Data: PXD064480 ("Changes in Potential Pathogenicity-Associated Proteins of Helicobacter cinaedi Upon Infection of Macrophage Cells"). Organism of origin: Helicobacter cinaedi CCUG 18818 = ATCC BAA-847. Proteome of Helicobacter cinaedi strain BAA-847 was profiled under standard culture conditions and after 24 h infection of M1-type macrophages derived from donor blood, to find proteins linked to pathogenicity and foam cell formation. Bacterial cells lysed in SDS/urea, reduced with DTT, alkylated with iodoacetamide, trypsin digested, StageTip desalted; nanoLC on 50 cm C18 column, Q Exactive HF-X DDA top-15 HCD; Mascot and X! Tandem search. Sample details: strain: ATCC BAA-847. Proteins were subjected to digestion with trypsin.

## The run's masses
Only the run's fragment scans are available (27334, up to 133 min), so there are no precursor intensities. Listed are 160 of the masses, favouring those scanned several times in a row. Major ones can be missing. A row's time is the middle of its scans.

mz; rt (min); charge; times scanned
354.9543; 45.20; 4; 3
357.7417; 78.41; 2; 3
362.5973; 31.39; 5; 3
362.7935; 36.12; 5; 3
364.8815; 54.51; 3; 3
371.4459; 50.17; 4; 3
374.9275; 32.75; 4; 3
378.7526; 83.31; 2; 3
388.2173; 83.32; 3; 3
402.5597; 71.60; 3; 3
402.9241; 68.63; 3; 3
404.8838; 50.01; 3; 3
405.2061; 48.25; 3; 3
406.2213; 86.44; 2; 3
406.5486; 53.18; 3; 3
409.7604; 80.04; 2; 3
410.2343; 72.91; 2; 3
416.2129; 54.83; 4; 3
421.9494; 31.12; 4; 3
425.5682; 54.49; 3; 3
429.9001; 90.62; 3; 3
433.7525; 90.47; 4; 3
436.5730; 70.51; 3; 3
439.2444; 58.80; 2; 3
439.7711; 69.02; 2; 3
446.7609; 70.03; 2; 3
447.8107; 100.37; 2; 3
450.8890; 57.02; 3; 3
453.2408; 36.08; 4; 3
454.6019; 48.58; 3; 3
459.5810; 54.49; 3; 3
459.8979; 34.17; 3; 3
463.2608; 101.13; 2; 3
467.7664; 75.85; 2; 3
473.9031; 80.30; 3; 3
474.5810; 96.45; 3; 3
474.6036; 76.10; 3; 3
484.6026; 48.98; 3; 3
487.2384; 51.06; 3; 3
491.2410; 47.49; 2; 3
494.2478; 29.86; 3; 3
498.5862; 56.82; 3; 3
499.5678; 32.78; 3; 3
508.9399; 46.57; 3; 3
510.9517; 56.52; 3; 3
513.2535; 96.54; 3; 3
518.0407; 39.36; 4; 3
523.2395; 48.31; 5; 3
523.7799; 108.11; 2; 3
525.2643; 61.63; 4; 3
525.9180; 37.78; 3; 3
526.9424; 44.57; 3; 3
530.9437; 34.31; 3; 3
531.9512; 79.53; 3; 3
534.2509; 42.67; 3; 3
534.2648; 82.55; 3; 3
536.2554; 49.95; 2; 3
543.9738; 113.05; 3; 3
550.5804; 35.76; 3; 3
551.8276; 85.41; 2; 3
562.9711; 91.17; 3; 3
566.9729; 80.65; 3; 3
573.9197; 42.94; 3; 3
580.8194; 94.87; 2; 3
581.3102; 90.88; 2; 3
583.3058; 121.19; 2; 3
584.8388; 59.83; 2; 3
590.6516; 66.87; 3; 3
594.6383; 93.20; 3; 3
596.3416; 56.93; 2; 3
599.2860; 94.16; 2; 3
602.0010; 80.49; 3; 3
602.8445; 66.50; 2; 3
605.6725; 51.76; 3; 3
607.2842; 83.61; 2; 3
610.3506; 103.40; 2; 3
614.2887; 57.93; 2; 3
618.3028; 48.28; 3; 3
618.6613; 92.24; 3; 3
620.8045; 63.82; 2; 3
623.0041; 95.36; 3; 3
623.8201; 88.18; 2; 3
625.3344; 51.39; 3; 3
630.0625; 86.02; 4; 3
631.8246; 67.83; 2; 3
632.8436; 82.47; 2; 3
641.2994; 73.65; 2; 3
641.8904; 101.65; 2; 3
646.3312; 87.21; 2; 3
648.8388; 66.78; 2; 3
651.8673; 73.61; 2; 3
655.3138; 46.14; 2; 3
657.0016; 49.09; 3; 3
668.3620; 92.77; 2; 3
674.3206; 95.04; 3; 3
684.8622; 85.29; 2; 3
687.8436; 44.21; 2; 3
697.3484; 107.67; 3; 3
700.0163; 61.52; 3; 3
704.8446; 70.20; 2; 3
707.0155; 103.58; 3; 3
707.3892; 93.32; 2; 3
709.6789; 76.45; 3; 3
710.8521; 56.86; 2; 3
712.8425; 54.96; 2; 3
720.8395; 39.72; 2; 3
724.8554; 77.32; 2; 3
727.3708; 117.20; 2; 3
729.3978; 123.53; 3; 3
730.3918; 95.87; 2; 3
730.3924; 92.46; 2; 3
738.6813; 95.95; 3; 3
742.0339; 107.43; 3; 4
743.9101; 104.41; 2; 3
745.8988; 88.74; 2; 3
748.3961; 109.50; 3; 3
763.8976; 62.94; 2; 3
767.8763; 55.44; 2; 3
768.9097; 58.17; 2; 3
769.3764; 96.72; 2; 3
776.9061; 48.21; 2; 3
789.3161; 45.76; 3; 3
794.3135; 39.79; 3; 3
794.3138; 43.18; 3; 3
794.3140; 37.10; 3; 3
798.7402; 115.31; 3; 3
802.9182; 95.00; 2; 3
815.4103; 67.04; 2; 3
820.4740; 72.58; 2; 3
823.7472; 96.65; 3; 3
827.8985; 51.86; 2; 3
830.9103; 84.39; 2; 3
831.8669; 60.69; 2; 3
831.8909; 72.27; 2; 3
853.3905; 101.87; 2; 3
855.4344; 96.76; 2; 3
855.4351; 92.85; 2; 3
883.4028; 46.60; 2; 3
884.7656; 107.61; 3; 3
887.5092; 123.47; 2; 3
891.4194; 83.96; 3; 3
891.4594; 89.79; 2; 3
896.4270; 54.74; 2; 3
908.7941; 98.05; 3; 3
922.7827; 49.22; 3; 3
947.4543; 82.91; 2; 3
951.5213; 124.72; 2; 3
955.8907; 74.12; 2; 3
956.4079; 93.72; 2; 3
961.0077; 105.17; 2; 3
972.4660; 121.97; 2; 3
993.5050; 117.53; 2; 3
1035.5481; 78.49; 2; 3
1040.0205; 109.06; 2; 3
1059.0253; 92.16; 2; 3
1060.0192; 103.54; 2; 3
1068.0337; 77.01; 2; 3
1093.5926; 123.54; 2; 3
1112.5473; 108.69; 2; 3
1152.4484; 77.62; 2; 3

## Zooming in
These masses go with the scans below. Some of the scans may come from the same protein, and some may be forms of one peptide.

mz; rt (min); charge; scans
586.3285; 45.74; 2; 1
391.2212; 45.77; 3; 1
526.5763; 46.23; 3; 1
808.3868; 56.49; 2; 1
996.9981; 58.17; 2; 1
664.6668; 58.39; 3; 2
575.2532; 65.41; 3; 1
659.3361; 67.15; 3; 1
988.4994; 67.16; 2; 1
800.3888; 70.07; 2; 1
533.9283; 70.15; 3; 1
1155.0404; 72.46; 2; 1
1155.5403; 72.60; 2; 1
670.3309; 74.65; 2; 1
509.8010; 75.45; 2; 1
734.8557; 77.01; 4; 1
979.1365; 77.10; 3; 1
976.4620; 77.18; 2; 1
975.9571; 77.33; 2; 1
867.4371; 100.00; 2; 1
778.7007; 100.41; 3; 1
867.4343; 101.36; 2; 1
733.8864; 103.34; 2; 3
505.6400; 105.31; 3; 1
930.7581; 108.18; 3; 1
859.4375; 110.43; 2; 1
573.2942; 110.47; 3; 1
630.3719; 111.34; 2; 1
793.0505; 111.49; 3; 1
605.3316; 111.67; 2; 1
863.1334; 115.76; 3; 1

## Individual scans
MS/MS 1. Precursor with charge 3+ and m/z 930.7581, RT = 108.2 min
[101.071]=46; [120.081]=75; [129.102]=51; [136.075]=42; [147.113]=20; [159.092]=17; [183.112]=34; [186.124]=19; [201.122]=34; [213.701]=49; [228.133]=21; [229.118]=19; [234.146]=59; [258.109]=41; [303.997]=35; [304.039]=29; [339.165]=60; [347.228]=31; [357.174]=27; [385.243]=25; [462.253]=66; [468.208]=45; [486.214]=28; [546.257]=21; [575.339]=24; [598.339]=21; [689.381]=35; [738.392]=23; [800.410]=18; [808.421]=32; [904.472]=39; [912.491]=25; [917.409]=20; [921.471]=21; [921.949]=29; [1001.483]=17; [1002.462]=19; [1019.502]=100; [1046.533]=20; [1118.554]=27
Peak assignments:
147.11 → y1
234.15 → y2
347.23 → y3
462.25 → y4
575.34 → y5
689.38 → y6
904.47 → y8
1019.50 → y9
1118.55 → y10
229.12 → b2
357.17 → b3
486.21 → b4
917.41 → b8
129.10 → y1-H2O
800.41 → y7-NH3
1001.48 → y9-H2O
1002.46 → y9-NH3
339.17 → b3-H2O
468.21 → b4-H2O
201.12 → a2
228.13 → internal VQ
258.11 → internal QE
101.07 → immonium Q
120.08 → immonium F
136.08 → immonium Y
159.09 → immonium W
Ranked matches:
1) EVQEWSGTYNFSENVDSQNIDLSK picked at isotope +1: confident

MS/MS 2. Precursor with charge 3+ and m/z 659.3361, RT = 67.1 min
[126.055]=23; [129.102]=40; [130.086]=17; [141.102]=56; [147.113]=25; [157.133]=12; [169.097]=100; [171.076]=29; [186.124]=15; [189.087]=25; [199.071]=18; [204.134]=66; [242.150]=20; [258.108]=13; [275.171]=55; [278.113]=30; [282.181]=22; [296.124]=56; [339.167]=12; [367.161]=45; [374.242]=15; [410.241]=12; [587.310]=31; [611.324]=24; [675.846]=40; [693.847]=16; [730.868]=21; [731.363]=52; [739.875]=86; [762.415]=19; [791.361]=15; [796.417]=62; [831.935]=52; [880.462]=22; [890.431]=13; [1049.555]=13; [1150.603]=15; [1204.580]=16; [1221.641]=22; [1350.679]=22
Peak assignments:
147.11 → y1
204.13 → y2
275.17 → y3
374.24 → y4
762.42 → y7
1049.56 → y9
1150.60 → y10
1221.64 → y11
611.32 → y11 2+
1350.68 → y12
675.85 → y12 2+
739.88 → y13 2+
796.42 → y14 2+
831.94 → y15 2+
880.46 → y16 2+
587.31 → y16 3+
129.10 → y1-H2O
130.09 → y1-NH3
186.12 → y2-H2O
730.87 → y13-H2O 2+
731.36 → y13-NH3 2+
199.07 → b2-H2O
296.12 → b3-H2O
367.16 → b4-H2O
189.09 → a2
141.10 → internal PA-CO
169.10 → internal PA
242.15 → internal IQ
258.11 → internal QE
282.18 → internal PAI
410.24 → internal PAIQ
Ranked matches:
1) ESPAIQEATMRPYQVAGK: confident

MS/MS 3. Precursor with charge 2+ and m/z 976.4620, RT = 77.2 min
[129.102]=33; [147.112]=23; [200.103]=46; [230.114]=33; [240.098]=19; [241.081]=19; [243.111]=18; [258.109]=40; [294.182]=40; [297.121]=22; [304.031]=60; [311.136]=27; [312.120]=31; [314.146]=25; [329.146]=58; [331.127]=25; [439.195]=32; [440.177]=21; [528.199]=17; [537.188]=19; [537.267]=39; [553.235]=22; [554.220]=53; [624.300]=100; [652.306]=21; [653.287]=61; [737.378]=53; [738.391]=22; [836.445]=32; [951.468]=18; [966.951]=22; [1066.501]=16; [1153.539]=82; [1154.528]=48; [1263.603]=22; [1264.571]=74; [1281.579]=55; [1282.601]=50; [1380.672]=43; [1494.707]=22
Peak assignments:
147.11 → y1
294.18 → y2
537.27 → y4
624.30 → y5
737.38 → y6
836.45 → y7
951.47 → y8
1066.50 → y9
1153.54 → y10
1281.58 → y11
1380.67 → y12
1494.71 → y13
258.11 → b2
329.15 → b3
129.10 → y1-H2O
1263.60 → y11-H2O
1264.57 → y11-NH3
240.10 → b2-H2O
241.08 → b2-NH3
311.14 → b3-H2O
312.12 → b3-NH3
439.20 → b4-H2O
440.18 → b4-NH3
553.24 → b5-H2O
554.22 → b5-NH3
652.31 → b6-H2O
653.29 → b6-NH3
230.11 → a2
966.95 → precursor-H2O 2+
200.10 → internal AQ
243.11 → internal QN
314.15 → internal AQN
331.13 → internal QSD
Ranked matches:
1) QEAQNVQSDDVLSNEFK picked at isotope +1: confident

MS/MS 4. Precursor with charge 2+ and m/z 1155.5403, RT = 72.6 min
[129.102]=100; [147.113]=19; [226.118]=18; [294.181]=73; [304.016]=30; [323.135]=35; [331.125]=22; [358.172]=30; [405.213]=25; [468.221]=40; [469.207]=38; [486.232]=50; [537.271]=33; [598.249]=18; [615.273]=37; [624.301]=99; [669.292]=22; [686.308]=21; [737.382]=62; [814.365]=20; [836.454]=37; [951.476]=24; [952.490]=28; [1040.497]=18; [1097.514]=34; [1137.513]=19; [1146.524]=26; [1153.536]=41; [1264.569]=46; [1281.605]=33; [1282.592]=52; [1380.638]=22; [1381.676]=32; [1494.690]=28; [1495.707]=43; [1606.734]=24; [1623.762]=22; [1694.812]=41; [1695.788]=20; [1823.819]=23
Peak assignments:
147.11 → y1
294.18 → y2
537.27 → y4
624.30 → y5
737.38 → y6
836.45 → y7
951.48 → y8
1153.54 → y10
1281.61 → y11
1380.64 → y12
1495.71 → y13
1623.76 → y14
1694.81 → y15
1823.82 → y16
1040.50 → y18 2+
1097.51 → y19 2+
358.17 → b3
486.23 → b4
615.27 → b5
686.31 → b6
814.37 → b7
129.10 → y1-H2O
405.21 → y3-H2O
1264.57 → y11-NH3
1606.73 → y14-NH3
468.22 → b4-H2O
469.21 → b4-NH3
598.25 → b5-NH3
669.29 → b6-NH3
1146.52 → precursor-NH3 2+
331.13 → internal QSD
Ranked matches:
1) DNKQEAQN(deam)VQSDDVLSNEFK picked at isotope +1: tentative
2) DNKQEAQNVQ(deam)SDDVLSNEFK picked at isotope +1: doubtful
3) DNKQEAQNVQSDDVLSNEFK picked at isotope +2: doubtful

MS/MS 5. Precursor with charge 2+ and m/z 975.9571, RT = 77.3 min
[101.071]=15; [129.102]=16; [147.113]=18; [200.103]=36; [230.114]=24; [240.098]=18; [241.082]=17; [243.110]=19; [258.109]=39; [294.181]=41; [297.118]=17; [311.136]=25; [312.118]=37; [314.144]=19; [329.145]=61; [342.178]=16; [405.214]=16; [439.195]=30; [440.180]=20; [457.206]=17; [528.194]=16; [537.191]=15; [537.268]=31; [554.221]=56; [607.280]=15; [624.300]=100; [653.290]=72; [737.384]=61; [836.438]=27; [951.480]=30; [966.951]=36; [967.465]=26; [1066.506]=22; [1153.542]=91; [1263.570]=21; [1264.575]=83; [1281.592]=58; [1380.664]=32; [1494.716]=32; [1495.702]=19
Peak assignments:
147.11 → y1
294.18 → y2
537.27 → y4
624.30 → y5
737.38 → y6
951.48 → y8
1066.51 → y9
1153.54 → y10
1281.59 → y11
1380.66 → y12
1494.72 → y13
258.11 → b2
329.15 → b3
457.21 → b4
129.10 → y1-H2O
405.21 → y3-H2O
1264.58 → y11-NH3
240.10 → b2-H2O
241.08 → b2-NH3
311.14 → b3-H2O
312.12 → b3-NH3
439.20 → b4-H2O
440.18 → b4-NH3
554.22 → b5-NH3
653.29 → b6-NH3
101.07 → a1
230.11 → a2
966.95 → precursor-H2O 2+
200.10 → internal AQ
243.11 → internal QN
314.14 → internal AQN
342.18 → internal QNV
Ranked matches:
1) QEAQNVQSDDVLSNEFK: confident

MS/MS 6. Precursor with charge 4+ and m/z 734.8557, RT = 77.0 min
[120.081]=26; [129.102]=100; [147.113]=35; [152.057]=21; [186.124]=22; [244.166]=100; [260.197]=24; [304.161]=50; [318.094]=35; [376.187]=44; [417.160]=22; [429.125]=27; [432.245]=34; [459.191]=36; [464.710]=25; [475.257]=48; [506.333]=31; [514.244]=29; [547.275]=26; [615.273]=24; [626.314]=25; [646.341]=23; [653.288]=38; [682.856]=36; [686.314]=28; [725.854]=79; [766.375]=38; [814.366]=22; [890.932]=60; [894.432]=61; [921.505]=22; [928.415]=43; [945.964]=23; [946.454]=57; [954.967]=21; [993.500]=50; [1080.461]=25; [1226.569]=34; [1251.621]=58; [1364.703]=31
Peak assignments:
147.11 → y1
244.17 → y2
432.25 → y4
547.28 → y5
646.34 → y6
921.51 → y8
1251.62 → y11
626.31 → y11 2+
1364.70 → y12
682.86 → y12 2+
890.93 → y16 2+
954.97 → y17 2+
615.27 → b5
686.31 → b6
814.37 → b7
928.42 → b8
464.71 → b8 2+
514.24 → b9 2+
129.10 → y1-H2O
945.96 → y17-H2O 2+
946.45 → y17-NH3 2+
318.09 → internal SDD
417.16 → internal SDDV
120.08 → immonium F
Ranked matches:
1) DNKQEAQNVQSDDVLSNEFKVDSTPK picked at isotope +1: confident

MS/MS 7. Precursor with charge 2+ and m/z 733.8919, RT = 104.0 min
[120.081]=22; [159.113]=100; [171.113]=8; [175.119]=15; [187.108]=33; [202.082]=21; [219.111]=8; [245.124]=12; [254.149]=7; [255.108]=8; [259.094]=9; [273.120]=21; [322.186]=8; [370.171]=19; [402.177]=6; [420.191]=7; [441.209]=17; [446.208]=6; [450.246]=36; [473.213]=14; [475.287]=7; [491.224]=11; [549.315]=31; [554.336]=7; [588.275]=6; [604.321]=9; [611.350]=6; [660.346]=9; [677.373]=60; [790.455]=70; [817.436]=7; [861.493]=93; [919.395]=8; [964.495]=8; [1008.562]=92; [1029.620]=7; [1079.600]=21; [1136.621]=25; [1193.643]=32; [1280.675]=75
Peak assignments:
175.12 → y1
322.19 → y2
450.25 → y4
549.32 → y5
677.37 → y6
790.46 → y7
861.49 → y8
1008.56 → y9
1079.60 → y10
1136.62 → y11
1193.64 → y12
1280.68 → y13
187.11 → b2
660.35 → y6-NH3
370.17 → b5-H2O
441.21 → b6-H2O
588.28 → b7-H2O
159.11 → a2
202.08 → internal SGG
219.11 → internal AF
273.12 → internal SGGA
120.08 → immonium F
Ranked matches:
1) SVSGGAFAIQVGAFR: confident

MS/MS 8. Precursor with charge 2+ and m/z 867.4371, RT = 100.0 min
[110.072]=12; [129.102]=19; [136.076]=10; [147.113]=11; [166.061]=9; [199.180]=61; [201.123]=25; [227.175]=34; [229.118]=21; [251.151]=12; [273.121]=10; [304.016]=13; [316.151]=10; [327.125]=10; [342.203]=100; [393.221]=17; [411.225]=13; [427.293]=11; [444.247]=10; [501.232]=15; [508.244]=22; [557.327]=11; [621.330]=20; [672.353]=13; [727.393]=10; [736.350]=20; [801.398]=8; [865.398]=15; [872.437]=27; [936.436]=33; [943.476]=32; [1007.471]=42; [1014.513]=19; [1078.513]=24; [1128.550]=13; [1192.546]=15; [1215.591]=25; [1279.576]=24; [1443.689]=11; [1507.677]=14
Peak assignments:
147.11 → y1
393.22 → y3
508.24 → y4
621.33 → y5
736.35 → y6
865.40 → y7
936.44 → y8
1007.47 → y9
1078.51 → y10
1192.55 → y11
1279.58 → y12
1507.68 → y14
227.18 → b2
342.20 → b3
727.39 → b7
129.10 → y1-H2O
444.25 → y4-CH4SO
557.33 → y5-CH4SO
672.35 → y6-CH4SO
801.40 → y7-CH4SO
872.44 → y8-CH4SO
943.48 → y9-CH4SO
1014.51 → y10-CH4SO
1128.55 → y11-CH4SO
1215.59 → y12-CH4SO
1443.69 → y14-CH4SO
199.18 → a2
201.12 → internal LS
229.12 → internal ID
273.12 → internal SNA
316.15 → internal DLS
Ranked matches:
1) IIDLSNAAAEDIDM(ox)VK: confident

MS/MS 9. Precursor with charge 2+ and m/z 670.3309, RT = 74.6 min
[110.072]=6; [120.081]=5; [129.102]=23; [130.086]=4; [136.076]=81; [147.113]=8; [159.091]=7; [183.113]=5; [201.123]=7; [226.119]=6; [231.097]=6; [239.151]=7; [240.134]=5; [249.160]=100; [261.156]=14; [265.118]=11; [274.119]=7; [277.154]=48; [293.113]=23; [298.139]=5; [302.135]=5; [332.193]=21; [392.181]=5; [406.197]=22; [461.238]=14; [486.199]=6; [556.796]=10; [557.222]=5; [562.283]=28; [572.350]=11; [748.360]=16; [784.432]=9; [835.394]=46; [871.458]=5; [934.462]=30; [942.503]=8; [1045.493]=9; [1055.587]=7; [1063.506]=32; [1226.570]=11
Peak assignments:
147.11 → y1
261.16 → y2
332.19 → y3
461.24 → y4
562.28 → y5
748.36 → y6
835.39 → y7
934.46 → y8
1063.51 → y9
1226.57 → y10
277.15 → b2
406.20 → b3
129.10 → y1-H2O
130.09 → y1-NH3
1045.49 → y9-H2O
249.16 → a2
231.10 → internal TE
265.12 → internal YE-CO
274.12 → internal SW
293.11 → internal YE
302.14 → internal TEA
392.18 → internal YEV
136.08 → immonium Y
159.09 → immonium W
Ranked matches:
1) IYEVSWTEANK: confident

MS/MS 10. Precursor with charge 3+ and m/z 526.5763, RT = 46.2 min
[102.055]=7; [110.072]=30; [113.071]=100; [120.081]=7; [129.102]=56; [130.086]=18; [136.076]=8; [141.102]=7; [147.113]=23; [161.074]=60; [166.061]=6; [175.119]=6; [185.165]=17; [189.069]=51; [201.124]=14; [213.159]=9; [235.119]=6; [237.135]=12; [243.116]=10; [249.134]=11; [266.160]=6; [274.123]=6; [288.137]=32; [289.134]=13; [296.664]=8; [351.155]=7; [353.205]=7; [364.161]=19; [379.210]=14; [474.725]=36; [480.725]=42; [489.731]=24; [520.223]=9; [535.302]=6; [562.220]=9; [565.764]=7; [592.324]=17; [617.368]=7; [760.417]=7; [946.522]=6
Peak assignments: none made
Ranked matches: no confident match

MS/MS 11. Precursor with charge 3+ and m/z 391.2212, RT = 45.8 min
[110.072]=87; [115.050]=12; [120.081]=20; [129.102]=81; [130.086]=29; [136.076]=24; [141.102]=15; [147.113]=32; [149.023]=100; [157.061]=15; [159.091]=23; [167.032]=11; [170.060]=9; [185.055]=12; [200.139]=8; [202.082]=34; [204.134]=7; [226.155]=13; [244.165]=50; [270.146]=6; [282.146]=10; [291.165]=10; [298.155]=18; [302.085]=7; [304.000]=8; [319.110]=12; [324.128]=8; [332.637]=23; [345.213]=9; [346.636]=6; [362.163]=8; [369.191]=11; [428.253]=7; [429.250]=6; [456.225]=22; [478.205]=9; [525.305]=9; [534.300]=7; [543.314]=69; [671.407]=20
Peak assignments:
147.11 → y1
244.17 → y2
345.21 → y3
543.31 → y5
671.41 → y6
429.25 → y7 2+
202.08 → b2
129.10 → y1-H2O
130.09 → y1-NH3
226.16 → y2-H2O
428.25 → y4-H2O
525.31 → y5-H2O
534.30 → y9-NH3 2+
185.06 → b2-NH3
159.09 → immonium W
Ranked matches:
1) SNLWKPTTPK: confident

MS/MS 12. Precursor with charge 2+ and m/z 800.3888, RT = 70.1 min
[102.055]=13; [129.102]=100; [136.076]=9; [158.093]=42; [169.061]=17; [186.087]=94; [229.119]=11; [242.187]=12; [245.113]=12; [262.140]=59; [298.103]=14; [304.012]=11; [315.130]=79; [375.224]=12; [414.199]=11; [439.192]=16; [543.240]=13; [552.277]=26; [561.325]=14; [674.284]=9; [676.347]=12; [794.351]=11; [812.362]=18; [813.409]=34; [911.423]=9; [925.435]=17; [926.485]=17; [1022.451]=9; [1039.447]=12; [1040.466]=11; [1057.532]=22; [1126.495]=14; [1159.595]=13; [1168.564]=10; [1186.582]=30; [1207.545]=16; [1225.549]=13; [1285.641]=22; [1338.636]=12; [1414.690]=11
Peak assignments:
262.14 → y2
375.22 → y3
561.33 → y5
676.35 → y6
813.41 → y7
926.49 → y8
1057.53 → y9
1186.58 → y10
1285.64 → y11
1414.69 → y12
186.09 → b2
315.13 → b3
414.20 → b4
543.24 → b5
674.28 → b6
1039.45 → b9
1126.50 → b10
1225.55 → b11
1338.64 → b12
245.11 → y2-NH3
1168.56 → y10-H2O
169.06 → b2-NH3
298.10 → b3-NH3
1207.55 → b11-H2O
158.09 → a2
229.12 → internal EV
242.19 → internal IK
439.19 → internal HDSV
102.06 → immonium E
Ranked matches:
1) NAEVEMIHDSVIKD: confident

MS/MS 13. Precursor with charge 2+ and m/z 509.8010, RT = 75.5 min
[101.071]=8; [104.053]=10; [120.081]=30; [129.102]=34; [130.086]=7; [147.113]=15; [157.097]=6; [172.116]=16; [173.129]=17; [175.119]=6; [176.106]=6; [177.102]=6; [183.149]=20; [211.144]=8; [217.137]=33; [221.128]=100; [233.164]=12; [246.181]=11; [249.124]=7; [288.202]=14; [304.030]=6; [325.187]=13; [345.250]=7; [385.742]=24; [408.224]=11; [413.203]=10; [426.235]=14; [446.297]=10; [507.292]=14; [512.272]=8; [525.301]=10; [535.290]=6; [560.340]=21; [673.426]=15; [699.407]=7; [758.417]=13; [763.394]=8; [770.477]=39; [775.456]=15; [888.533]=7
Peak assignments:
147.11 → y1
246.18 → y2
345.25 → y3
446.30 → y4
560.34 → y5
673.43 → y6
770.48 → y7
385.74 → y7 2+
249.12 → b2
129.10 → y1-H2O
130.09 → y1-NH3
221.13 → a2
183.15 → internal PI-CO
211.14 → internal PI
325.19 → internal PIN
426.24 → internal PINT
525.30 → internal PINTV
120.08 → immonium F
Ranked matches:
1) TFPINTVVK: confident

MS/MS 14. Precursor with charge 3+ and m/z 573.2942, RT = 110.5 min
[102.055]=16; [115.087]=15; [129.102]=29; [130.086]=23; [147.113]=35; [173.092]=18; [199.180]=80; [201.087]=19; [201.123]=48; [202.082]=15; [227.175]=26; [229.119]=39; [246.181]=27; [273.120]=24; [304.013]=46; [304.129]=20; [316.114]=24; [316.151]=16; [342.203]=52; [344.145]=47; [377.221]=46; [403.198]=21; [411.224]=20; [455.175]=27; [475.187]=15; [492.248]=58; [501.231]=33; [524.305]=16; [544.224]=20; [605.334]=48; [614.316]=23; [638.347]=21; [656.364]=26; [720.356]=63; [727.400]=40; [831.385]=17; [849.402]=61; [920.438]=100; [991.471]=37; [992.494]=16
Relative to scan 8, this peptide measures about 16.00 Da lighter. The peaks in common include scan 8's b2, b3, b7 and y1. Moved by the same mass: that scan's y3 to 377.22, y4 to 492.25, y5 to 605.33, y6 to 720.36, y7 to 849.40.
Peak assignments:
147.11 → y1
246.18 → y2
377.22 → y3
492.25 → y4
605.33 → y5
720.36 → y6
849.40 → y7
920.44 → y8
991.47 → y9
227.18 → b2
342.20 → b3
656.36 → b6
727.40 → b7
129.10 → y1-H2O
130.09 → y1-NH3
831.39 → y7-H2O
524.31 → b5-H2O
638.35 → b6-H2O
199.18 → a2
173.09 → internal AE-CO
201.09 → internal AE
201.12 → internal LS
202.08 → internal SN
229.12 → internal ID
273.12 → internal SNA
316.11 → internal AED
316.15 → internal DLS
344.15 → internal DID
475.19 → internal DIDM
102.06 → immonium E
Ranked matches:
1) IIDLSNAAAEDIDMVK: confident

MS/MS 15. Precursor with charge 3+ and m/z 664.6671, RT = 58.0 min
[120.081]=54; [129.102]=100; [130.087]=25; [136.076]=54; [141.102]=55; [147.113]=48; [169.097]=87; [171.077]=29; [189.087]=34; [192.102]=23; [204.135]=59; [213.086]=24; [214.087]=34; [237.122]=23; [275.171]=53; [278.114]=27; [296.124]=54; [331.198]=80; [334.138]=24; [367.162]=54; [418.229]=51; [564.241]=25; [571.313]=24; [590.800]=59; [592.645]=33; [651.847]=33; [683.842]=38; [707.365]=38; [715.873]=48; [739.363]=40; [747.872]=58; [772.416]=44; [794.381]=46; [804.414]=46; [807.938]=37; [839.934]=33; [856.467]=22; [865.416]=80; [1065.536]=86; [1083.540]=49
Compared with scan 2, this peptide measures about 15.99 Da heavier. Recurring here: that scan's y1, y2 and y3. Shifted by that mass, divided by the ion's charge: scan 2's y12 2+ to 683.84, y13 2+ to 747.87, y14 2+ to 804.41, y15 2+ to 839.93, y16 3+ to 592.65.
Peak assignments:
147.11 → y1
204.14 → y2
275.17 → y3
683.84 → y12 2+
747.87 → y13 2+
804.41 → y14 2+
839.93 → y15 2+
592.65 → y16 3+
129.10 → y1-H2O
130.09 → y1-NH3
651.85 → y12-CH4SO 2+
715.87 → y13-CH4SO 2+
739.36 → y13-NH3 2+
772.42 → y14-CH4SO 2+
807.94 → y15-CH4SO 2+
296.12 → b3-H2O
367.16 → b4-H2O
189.09 → a2
136.08 → immonium Y
Ranked matches:
1) ESPAIQEATM(ox)RPYQVAGK: fairly confident

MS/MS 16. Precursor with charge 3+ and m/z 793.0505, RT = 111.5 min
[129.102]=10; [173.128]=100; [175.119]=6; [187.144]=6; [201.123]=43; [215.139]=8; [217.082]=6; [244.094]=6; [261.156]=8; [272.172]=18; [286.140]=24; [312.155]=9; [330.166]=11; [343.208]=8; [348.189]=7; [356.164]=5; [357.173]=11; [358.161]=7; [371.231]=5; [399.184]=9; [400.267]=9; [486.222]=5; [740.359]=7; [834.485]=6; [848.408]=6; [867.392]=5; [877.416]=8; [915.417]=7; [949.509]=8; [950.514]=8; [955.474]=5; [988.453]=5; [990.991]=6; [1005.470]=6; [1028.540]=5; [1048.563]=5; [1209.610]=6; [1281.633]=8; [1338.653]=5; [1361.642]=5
Peak assignments: none made
Ranked matches: unknown

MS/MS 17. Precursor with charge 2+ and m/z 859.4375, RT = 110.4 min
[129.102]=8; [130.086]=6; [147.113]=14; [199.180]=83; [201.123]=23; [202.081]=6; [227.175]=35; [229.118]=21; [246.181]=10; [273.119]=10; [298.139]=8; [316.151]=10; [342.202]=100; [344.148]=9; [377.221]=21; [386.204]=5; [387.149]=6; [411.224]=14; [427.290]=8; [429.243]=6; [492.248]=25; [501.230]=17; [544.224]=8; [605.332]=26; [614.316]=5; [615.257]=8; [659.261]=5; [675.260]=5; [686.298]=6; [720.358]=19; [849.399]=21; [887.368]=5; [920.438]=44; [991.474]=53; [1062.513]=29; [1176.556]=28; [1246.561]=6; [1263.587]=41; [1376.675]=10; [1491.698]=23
The same neutral mass as scan 14, in a different charge state and at about the same time. Shared peaks include that scan's y2, y3, y4, y5, y6, y7, y8 and y9.
Peak assignments:
147.11 → y1
246.18 → y2
377.22 → y3
492.25 → y4
605.33 → y5
720.36 → y6
849.40 → y7
920.44 → y8
991.47 → y9
1062.51 → y10
1176.56 → y11
1263.59 → y12
1376.68 → y13
1491.70 → y14
227.18 → b2
342.20 → b3
129.10 → y1-H2O
130.09 → y1-NH3
1246.56 → y12-NH3
199.18 → a2
201.12 → internal LS
202.08 → internal SN
229.12 → internal ID
273.12 → internal SNA
298.14 → internal DLS-H2O
316.15 → internal DLS
386.20 → internal LSNA
387.15 → internal AAED
Ranked matches:
1) IIDLSNAAAEDIDMVK: confident

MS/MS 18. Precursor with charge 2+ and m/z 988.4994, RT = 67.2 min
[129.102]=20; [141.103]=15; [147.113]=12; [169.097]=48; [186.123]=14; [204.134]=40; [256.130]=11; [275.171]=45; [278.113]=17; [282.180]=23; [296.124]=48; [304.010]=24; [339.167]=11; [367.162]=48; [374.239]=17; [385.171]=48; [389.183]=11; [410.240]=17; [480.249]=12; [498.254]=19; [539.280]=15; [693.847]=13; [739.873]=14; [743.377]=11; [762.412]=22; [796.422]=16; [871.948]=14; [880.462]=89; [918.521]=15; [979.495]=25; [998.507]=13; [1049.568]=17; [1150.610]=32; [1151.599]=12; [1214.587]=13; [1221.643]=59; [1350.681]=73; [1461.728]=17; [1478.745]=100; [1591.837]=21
The same neutral mass as scan 2, at another charge and at about the same time. The peaks in common include that scan's y7, y9, y10, y11, y12, y13 2+, y14 2+ and y16 2+.
Peak assignments:
147.11 → y1
204.13 → y2
275.17 → y3
374.24 → y4
762.41 → y7
918.52 → y8
1049.57 → y9
1150.61 → y10
1221.64 → y11
1350.68 → y12
1478.75 → y13
739.87 → y13 2+
1591.84 → y14
796.42 → y14 2+
880.46 → y16 2+
385.17 → b4
498.25 → b5
1214.59 → b11
129.10 → y1-H2O
186.12 → y2-H2O
1461.73 → y13-NH3
871.95 → y16-NH3 2+
296.12 → b3-H2O
367.16 → b4-H2O
480.25 → b5-H2O
979.50 → precursor-H2O 2+
141.10 → internal PA-CO
169.10 → internal PA
256.13 → internal SPA
282.18 → internal PAI
389.18 → internal PYQ
410.24 → internal PAIQ
539.28 → internal PAIQE
Ranked matches:
1) ESPAIQEATMRPYQVAGK: confident

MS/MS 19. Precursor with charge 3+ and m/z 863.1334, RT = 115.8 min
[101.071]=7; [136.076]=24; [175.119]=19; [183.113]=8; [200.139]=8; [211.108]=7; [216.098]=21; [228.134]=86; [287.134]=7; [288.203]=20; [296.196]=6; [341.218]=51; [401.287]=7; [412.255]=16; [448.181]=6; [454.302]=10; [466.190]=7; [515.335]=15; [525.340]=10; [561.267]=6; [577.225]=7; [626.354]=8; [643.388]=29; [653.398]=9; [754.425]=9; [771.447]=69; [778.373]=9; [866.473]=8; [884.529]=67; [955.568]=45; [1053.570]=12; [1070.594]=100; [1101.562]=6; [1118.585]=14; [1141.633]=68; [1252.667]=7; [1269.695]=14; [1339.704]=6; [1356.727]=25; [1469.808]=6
Peak assignments: none made
Ranked matches: no confident match

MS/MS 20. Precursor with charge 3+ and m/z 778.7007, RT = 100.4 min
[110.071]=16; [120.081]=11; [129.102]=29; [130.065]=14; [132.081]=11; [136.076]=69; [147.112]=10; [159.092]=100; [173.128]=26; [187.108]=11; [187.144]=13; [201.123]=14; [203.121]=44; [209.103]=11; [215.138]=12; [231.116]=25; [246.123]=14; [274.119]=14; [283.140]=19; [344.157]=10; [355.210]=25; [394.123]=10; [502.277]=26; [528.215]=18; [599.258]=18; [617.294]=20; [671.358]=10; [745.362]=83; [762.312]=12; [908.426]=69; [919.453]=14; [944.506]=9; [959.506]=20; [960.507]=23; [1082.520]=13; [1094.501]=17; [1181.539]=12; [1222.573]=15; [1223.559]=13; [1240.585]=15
Peak assignments:
147.11 → y1
355.21 → y3
502.28 → y4
745.36 → y7
908.43 → y8
1094.50 → y9
1181.54 → y10
187.11 → b2
919.45 → b9
1082.52 → b10
1240.59 → b12
129.10 → y1-H2O
201.12 → y2-NH3
1222.57 → b12-H2O
1223.56 → b12-NH3
209.10 → internal HA
246.12 → internal SW-CO
274.12 → internal SW
110.07 → immonium H
120.08 → immonium F
136.08 → immonium Y
159.09 → immonium W
Ranked matches:
1) VSLGDKFDGYASWYGADFHAK: confident

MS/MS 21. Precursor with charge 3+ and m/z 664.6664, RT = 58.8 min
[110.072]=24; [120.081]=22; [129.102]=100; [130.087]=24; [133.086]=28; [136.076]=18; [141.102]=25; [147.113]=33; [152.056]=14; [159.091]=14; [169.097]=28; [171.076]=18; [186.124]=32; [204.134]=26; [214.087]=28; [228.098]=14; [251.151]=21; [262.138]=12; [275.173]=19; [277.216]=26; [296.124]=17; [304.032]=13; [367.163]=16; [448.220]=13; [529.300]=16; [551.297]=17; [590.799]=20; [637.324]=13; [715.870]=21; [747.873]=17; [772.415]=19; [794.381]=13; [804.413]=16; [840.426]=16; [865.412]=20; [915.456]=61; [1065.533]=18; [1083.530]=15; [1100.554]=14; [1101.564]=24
The same precursor as scan 15. Shared peaks include that scan's y1, y2, y3, y13 2+ and y14 2+.
Peak assignments:
147.11 → y1
204.13 → y2
275.17 → y3
747.87 → y13 2+
804.41 → y14 2+
129.10 → y1-H2O
130.09 → y1-NH3
186.12 → y2-H2O
715.87 → y13-CH4SO 2+
772.42 → y14-CH4SO 2+
296.12 → b3-H2O
367.16 → b4-H2O
136.08 → immonium Y
Ranked matches:
1) ESPAIQEATM(ox)RPYQVAGK: fairly confident

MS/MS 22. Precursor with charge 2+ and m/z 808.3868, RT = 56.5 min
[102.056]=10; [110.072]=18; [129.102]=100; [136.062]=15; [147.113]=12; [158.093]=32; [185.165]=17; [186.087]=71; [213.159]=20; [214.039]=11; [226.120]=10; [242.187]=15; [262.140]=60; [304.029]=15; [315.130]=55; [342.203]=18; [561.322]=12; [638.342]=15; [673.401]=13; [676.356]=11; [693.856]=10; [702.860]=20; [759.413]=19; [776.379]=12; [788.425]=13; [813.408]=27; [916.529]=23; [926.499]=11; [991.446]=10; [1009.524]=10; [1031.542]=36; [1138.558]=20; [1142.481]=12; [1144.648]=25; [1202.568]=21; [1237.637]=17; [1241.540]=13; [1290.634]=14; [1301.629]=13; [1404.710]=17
Against scan 12, the neutral mass is about 16.00 Da heavier. Shared peaks include scan 12's b2, b3, y2, y5, y6, y7 and y8. Shifted by that mass: scan 12's b10 to 1142.48, b11 to 1241.54, y10 to 1202.57, y11 to 1301.63.
Peak assignments:
262.14 → y2
561.32 → y5
676.36 → y6
813.41 → y7
926.50 → y8
1202.57 → y10
1301.63 → y11
186.09 → b2
315.13 → b3
1142.48 → b10
1241.54 → b11
1237.64 → y11-CH4SO
991.45 → b9-CH4SO
1290.63 → b12-CH4SO
158.09 → a2
242.19 → internal IK
102.06 → immonium E
110.07 → immonium H
Ranked matches:
1) NAEVEM(ox)IHDSVIKD: confident
Probably co-isolated: VLEMLDKDKEIQR/2 at m/z 808.94, with b2 213.16, b3 342.20, y5 673.40, y6 788.43, y8 1031.54, y11 1404.71

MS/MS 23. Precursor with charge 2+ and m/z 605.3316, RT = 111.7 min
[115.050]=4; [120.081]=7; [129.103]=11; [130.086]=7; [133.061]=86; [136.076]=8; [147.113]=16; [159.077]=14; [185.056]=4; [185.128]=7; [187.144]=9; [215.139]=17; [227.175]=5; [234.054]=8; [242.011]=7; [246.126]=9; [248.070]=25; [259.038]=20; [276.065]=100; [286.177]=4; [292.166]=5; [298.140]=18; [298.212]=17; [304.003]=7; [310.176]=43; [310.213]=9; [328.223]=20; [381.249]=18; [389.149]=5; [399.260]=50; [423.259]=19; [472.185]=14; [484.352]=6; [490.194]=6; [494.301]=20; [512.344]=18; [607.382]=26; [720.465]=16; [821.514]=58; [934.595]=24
Peak assignments:
147.11 → y1
310.18 → y2
423.26 → y3
494.30 → y4
607.38 → y5
720.47 → y6
821.51 → y7
934.60 → y8
276.07 → b2
389.15 → b3
490.19 → b4
129.10 → y1-H2O
130.09 → y1-NH3
292.17 → y2-H2O
472.19 → b4-H2O
248.07 → a2
185.13 → internal LA
187.14 → internal IT-CO
215.14 → internal IT
227.18 → internal IL
298.21 → internal ILA
310.21 → internal ITI-H2O
328.22 → internal ITI
399.26 → internal TILA
136.08 → immonium Y
Ranked matches:
1) DC(cam)ITILAIYK: confident

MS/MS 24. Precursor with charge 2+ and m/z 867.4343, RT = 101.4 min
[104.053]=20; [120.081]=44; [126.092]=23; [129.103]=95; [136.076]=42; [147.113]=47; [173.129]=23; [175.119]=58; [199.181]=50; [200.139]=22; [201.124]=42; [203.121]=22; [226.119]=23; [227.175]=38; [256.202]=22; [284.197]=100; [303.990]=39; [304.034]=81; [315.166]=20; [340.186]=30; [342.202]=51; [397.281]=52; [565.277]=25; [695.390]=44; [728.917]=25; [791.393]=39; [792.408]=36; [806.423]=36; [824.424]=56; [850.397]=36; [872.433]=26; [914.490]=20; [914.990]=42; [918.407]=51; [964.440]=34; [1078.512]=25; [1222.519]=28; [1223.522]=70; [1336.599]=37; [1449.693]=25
Same precursor as scan 8. The peaks in common include that scan's b2, b3, y1 and y10.
Peak assignments:
147.11 → y1
1078.51 → y10
227.18 → b2
342.20 → b3
129.10 → y1-H2O
872.43 → y8-CH4SO
918.41 → y8-H2O
199.18 → a2
104.05 → immonium M
Ranked matches:
1) IIDLSNAAAEDIDM(ox)VK: fairly confident

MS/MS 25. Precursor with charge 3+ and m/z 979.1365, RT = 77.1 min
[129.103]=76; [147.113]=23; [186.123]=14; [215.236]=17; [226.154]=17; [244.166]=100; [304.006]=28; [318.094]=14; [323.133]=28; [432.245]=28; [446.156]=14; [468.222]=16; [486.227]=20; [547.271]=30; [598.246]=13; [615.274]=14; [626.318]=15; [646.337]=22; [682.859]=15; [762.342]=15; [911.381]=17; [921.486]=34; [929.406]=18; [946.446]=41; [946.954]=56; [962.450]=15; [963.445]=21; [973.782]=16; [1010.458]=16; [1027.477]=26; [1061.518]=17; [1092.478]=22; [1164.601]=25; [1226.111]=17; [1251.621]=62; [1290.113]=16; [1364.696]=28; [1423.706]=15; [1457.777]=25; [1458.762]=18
Peak assignments:
147.11 → y1
244.17 → y2
432.25 → y4
547.27 → y5
646.34 → y6
921.49 → y8
1164.60 → y10
1251.62 → y11
626.32 → y11 2+
1364.70 → y12
682.86 → y12 2+
1061.52 → y19 2+
486.23 → b4
615.27 → b5
1027.48 → b9
129.10 → y1-H2O
226.15 → y2-H2O
946.45 → y17-NH3 2+
468.22 → b4-H2O
598.25 → b5-NH3
911.38 → b8-NH3
1010.46 → b9-NH3
318.09 → internal SDD
946.95 → y17-NH3 2+ 13C
Ranked matches:
1) DNKQEAQNVQSDDVLSNEFKVDSTPK: confident

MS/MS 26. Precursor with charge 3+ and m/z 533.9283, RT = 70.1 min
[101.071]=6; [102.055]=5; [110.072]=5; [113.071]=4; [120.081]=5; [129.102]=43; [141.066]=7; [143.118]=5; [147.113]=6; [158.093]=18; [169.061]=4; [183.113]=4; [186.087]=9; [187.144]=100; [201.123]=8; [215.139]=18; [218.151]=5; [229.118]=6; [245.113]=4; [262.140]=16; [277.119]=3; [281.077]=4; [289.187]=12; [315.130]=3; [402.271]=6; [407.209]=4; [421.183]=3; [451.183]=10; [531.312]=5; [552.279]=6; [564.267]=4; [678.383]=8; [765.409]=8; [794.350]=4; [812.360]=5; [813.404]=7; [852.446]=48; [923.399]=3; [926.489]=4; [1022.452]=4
The same neutral mass as scan 12, at another charge and at about the same time. Shared peaks include that scan's b2, b3, y2, y7 and y8.
Peak assignments:
262.14 → y2
813.40 → y7
407.21 → y7 2+
926.49 → y8
186.09 → b2
315.13 → b3
245.11 → y2-NH3
169.06 → b2-NH3
158.09 → a2
102.06 → immonium E
110.07 → immonium H
Ranked matches:
1) NAEVEMIHDSVIKD: fairly confident

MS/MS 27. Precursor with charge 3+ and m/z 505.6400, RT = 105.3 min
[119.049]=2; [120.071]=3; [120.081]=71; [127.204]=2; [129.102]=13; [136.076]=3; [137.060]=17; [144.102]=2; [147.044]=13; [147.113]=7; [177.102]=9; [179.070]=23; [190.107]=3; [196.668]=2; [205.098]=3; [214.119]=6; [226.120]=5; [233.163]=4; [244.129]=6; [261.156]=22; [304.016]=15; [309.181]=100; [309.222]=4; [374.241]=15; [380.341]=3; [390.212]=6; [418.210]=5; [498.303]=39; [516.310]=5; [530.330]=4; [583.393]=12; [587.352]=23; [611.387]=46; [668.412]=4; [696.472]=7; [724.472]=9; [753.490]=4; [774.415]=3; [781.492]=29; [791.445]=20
Peak assignments:
147.11 → y1
261.16 → y2
374.24 → y3
530.33 → y5
587.35 → y6
791.45 → y8
498.30 → b4
611.39 → b5
724.47 → b6
781.49 → b7
129.10 → y1-H2O
244.13 → y2-NH3
774.42 → y8-NH3
120.08 → b2-NH3 2+
583.39 → a5
696.47 → a6
177.10 → internal GF-CO
205.10 → internal GF
214.12 → internal GGV
Ranked matches:
1) VRLEIIGFGGVINK: confident

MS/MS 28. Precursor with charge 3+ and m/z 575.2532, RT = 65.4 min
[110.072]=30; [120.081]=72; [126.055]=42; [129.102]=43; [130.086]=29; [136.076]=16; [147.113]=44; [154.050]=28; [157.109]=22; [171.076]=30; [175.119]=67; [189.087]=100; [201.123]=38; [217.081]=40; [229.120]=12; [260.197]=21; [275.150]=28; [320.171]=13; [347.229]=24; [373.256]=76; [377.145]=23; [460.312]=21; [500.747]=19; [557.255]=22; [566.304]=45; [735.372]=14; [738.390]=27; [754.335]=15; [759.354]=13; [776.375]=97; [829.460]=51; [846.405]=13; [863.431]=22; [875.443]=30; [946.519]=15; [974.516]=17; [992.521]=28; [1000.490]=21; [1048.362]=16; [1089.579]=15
Peak assignments:
147.11 → y1
260.20 → y2
347.23 → y3
460.31 → y4
735.37 → y6
863.43 → y7
1000.49 → y8
500.75 → y8 2+
754.34 → y12 2+
217.08 → b2
129.10 → y1-H2O
130.09 → y1-NH3
846.41 → y7-NH3
557.26 → y9-H2O 2+
189.09 → a2
377.15 → internal FND
110.07 → immonium H
120.08 → immonium F
Ranked matches:
1) SEFNDMHQC(cam)DISLK: confident

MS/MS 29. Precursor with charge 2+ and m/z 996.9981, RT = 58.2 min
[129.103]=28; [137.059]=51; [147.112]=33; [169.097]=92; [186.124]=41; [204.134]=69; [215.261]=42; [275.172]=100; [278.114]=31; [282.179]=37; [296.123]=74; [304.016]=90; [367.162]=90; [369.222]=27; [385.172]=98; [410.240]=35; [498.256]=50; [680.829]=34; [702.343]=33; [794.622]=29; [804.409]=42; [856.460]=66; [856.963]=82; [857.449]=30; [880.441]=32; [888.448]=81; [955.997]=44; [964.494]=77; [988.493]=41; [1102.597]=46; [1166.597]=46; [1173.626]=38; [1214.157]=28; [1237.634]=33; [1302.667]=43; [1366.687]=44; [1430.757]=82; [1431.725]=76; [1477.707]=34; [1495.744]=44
Peak assignments:
147.11 → y1
204.13 → y2
275.17 → y3
1166.60 → y10
1237.63 → y11
1366.69 → y12
804.41 → y14 2+
385.17 → b4
498.26 → b5
129.10 → y1-H2O
186.12 → y2-H2O
1102.60 → y10-CH4SO
1477.71 → y13-NH3
296.12 → b3-H2O
367.16 → b4-H2O
964.49 → precursor-CH4SO 2+
282.18 → internal PAI
410.24 → internal PAIQ
Ranked matches:
1) ESPAIQEATM(ox)RPYQVAGK picked at isotope +1: confident

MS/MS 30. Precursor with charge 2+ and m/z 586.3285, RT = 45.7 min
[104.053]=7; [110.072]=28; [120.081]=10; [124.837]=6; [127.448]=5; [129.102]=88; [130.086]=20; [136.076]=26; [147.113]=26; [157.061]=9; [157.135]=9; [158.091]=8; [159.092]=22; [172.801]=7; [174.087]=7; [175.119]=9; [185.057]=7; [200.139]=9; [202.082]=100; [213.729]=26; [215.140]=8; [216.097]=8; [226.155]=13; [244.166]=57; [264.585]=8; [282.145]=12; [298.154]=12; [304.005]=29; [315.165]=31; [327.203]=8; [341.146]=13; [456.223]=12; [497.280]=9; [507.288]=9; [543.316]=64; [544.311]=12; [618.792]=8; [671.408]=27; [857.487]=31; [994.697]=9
The same neutral mass as scan 11, at another charge and at about the same time. Recurring here: scan 11's b2, y1, y2, y5 and y6.
Peak assignments:
147.11 → y1
244.17 → y2
543.32 → y5
671.41 → y6
857.49 → y7
202.08 → b2
315.17 → b3
129.10 → y1-H2O
130.09 → y1-NH3
226.16 → y2-H2O
327.20 → y3-H2O
185.06 → b2-NH3
174.09 → a2
159.09 → immonium W
Ranked matches:
1) SNLWKPTTPK: confident

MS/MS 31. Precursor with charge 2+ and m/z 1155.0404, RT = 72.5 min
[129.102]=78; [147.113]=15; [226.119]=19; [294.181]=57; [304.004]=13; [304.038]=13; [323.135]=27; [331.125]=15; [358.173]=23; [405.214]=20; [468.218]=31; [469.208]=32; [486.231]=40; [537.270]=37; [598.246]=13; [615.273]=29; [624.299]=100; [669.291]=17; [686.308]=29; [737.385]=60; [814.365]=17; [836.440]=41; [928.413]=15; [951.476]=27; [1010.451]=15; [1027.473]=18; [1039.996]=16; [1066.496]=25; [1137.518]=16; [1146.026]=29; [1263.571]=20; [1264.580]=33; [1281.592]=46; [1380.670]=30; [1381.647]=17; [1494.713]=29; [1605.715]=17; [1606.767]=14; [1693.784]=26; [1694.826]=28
Peak assignments:
147.11 → y1
294.18 → y2
537.27 → y4
624.30 → y5
737.39 → y6
836.44 → y7
951.48 → y8
1066.50 → y9
1281.59 → y11
1380.67 → y12
1494.71 → y13
1693.78 → y15
1040.00 → y18 2+
358.17 → b3
486.23 → b4
615.27 → b5
686.31 → b6
814.37 → b7
928.41 → b8
1027.47 → b9
129.10 → y1-H2O
405.21 → y3-H2O
1263.57 → y11-H2O
1264.58 → y11-NH3
1605.72 → y14-NH3
468.22 → b4-H2O
469.21 → b4-NH3
598.25 → b5-NH3
669.29 → b6-NH3
1010.45 → b9-NH3
1137.52 → b10-H2O
1146.03 → precursor-NH3 2+
331.13 → internal QSD
Ranked matches:
1) DNKQEAQNVQSDDVLSNEFK picked at isotope +1: confident

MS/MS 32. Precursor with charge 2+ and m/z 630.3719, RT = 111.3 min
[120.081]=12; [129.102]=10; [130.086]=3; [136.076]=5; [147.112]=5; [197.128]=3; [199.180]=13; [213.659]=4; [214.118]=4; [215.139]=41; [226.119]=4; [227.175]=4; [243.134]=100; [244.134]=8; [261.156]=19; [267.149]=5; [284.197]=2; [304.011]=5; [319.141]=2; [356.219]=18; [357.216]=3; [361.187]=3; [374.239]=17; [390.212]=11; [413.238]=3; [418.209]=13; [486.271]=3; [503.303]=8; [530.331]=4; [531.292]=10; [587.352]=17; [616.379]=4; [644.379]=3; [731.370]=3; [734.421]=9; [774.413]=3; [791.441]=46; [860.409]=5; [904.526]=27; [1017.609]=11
Relative to scan 27, this peptide measures about 255.17 Da lighter. Recurring here: that scan's y1, y2, y3, y5, y6 and y8. Moved by the same mass: that scan's b4 to 243.13 (b2 here), b5 to 356.22 (b3 here).
Peak assignments:
147.11 → y1
261.16 → y2
374.24 → y3
530.33 → y5
587.35 → y6
734.42 → y7
791.44 → y8
904.53 → y9
1017.61 → y10
243.13 → b2
356.22 → b3
129.10 → y1-H2O
130.09 → y1-NH3
357.22 → y3-NH3
774.41 → y8-NH3
215.14 → a2
199.18 → internal II-CO
214.12 → internal GGV
227.18 → internal II
284.20 → internal IIG
319.14 → internal GFGG
361.19 → internal FGGV
413.24 → internal EIIG
120.08 → immonium F
Ranked matches:
1) LEIIGFGGVINK: confident

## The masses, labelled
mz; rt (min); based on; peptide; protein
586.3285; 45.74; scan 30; SNLWKPTTPK; Plasmid stabilization system (A0AAI8MIT3)
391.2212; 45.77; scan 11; SNLWKPTTPK; Plasmid stabilization system (A0AAI8MIT3)
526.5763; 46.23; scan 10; not assigned; -
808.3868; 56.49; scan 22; NAEVEM(ox)IHDSVIKD; TRAP transporter, DctQ-like membrane protein (A0AAI8MNS4)
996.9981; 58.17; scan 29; ESPAIQEATM(ox)RPYQVAGK picked at isotope +1; rlpA
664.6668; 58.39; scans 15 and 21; ESPAIQEATM(ox)RPYQVAGK; rlpA
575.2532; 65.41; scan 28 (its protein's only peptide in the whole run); SEFNDMHQC(cam)DISLK; Lysozyme inhibitor LprI-like N-terminal domain-containing protein (A0AAI8MJM9) (rests on one peptide)
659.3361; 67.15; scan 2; ESPAIQEATMRPYQVAGK; rlpA
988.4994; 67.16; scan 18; ESPAIQEATMRPYQVAGK; rlpA
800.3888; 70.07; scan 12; NAEVEMIHDSVIKD; TRAP transporter, DctQ-like membrane protein (A0AAI8MNS4)
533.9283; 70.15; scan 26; NAEVEMIHDSVIKD; TRAP transporter, DctQ-like membrane protein (A0AAI8MNS4)
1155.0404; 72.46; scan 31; DNKQEAQNVQSDDVLSNEFK picked at isotope +1; rlpA
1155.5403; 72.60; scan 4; DNKQEAQN(deam)VQSDDVLSNEFK picked at isotope +1 (uncertain); rlpA
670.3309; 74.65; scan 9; IYEVSWTEANK; TRAP transporter, DctQ-like membrane protein (A0AAI8MNS4)
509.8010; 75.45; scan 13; TFPINTVVK; rlpA
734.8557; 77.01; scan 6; DNKQEAQNVQSDDVLSNEFKVDSTPK picked at isotope +1; rlpA
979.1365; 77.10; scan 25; DNKQEAQNVQSDDVLSNEFKVDSTPK; rlpA
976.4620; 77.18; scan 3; QEAQNVQSDDVLSNEFK picked at isotope +1; rlpA
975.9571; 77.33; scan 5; QEAQNVQSDDVLSNEFK; rlpA
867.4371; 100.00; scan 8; IIDLSNAAAEDIDM(ox)VK; rlpA
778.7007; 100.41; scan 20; VSLGDKFDGYASWYGADFHAK; rlpA
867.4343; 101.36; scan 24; IIDLSNAAAEDIDM(ox)VK; rlpA
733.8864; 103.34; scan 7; SVSGGAFAIQVGAFR; rlpA
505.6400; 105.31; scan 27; VRLEIIGFGGVINK; rlpA
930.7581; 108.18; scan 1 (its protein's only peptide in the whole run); EVQEWSGTYNFSENVDSQNIDLSK picked at isotope +1; Lysozyme inhibitor LprI-like N-terminal domain-containing protein (A0AAI8MJM9) (rests on one peptide)
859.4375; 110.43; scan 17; IIDLSNAAAEDIDMVK; rlpA
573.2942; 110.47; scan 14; IIDLSNAAAEDIDMVK; rlpA
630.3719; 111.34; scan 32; LEIIGFGGVINK; rlpA
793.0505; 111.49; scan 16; not assigned; -
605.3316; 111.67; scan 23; DC(cam)ITILAIYK; Plasmid stabilization system (A0AAI8MIT3)
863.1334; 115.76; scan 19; not assigned; -

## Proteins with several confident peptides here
- Scans 1 and 28: 2 peptides of Lysozyme inhibitor LprI-like N-terminal domain-containing protein (HCBAA847_1487, A0AAI8MJM9). These scans cover residues 155-168 and 235-258 of its 371 residues.
- Scans 2, 3, 4, 5, 6, 7, 8, 13, 14, 15, 17, 18, 20, 21, 24, 25, 27, 29, 31 and 32: 10 peptides of Probable endolytic peptidoglycan transglycosylase RlpA (rlpA, A0ABN0B926). These scans cover residues 69-86, 93-113, 132-140, 165-180 and 186-240 of its 304 residues.
- Scans 9, 12, 22 and 26: 2 peptides of TRAP transporter, DctQ-like membrane protein (HCBAA847_1064, A0AAI8MNS4). These scans cover residues 178-188 and 192-205 of its 205 residues.
- Scans 11, 23 and 30: 2 peptides of Plasmid stabilization system (HCBAA847_1029, A0AAI8MIT3). These scans cover residues 77-96 of its 97 residues.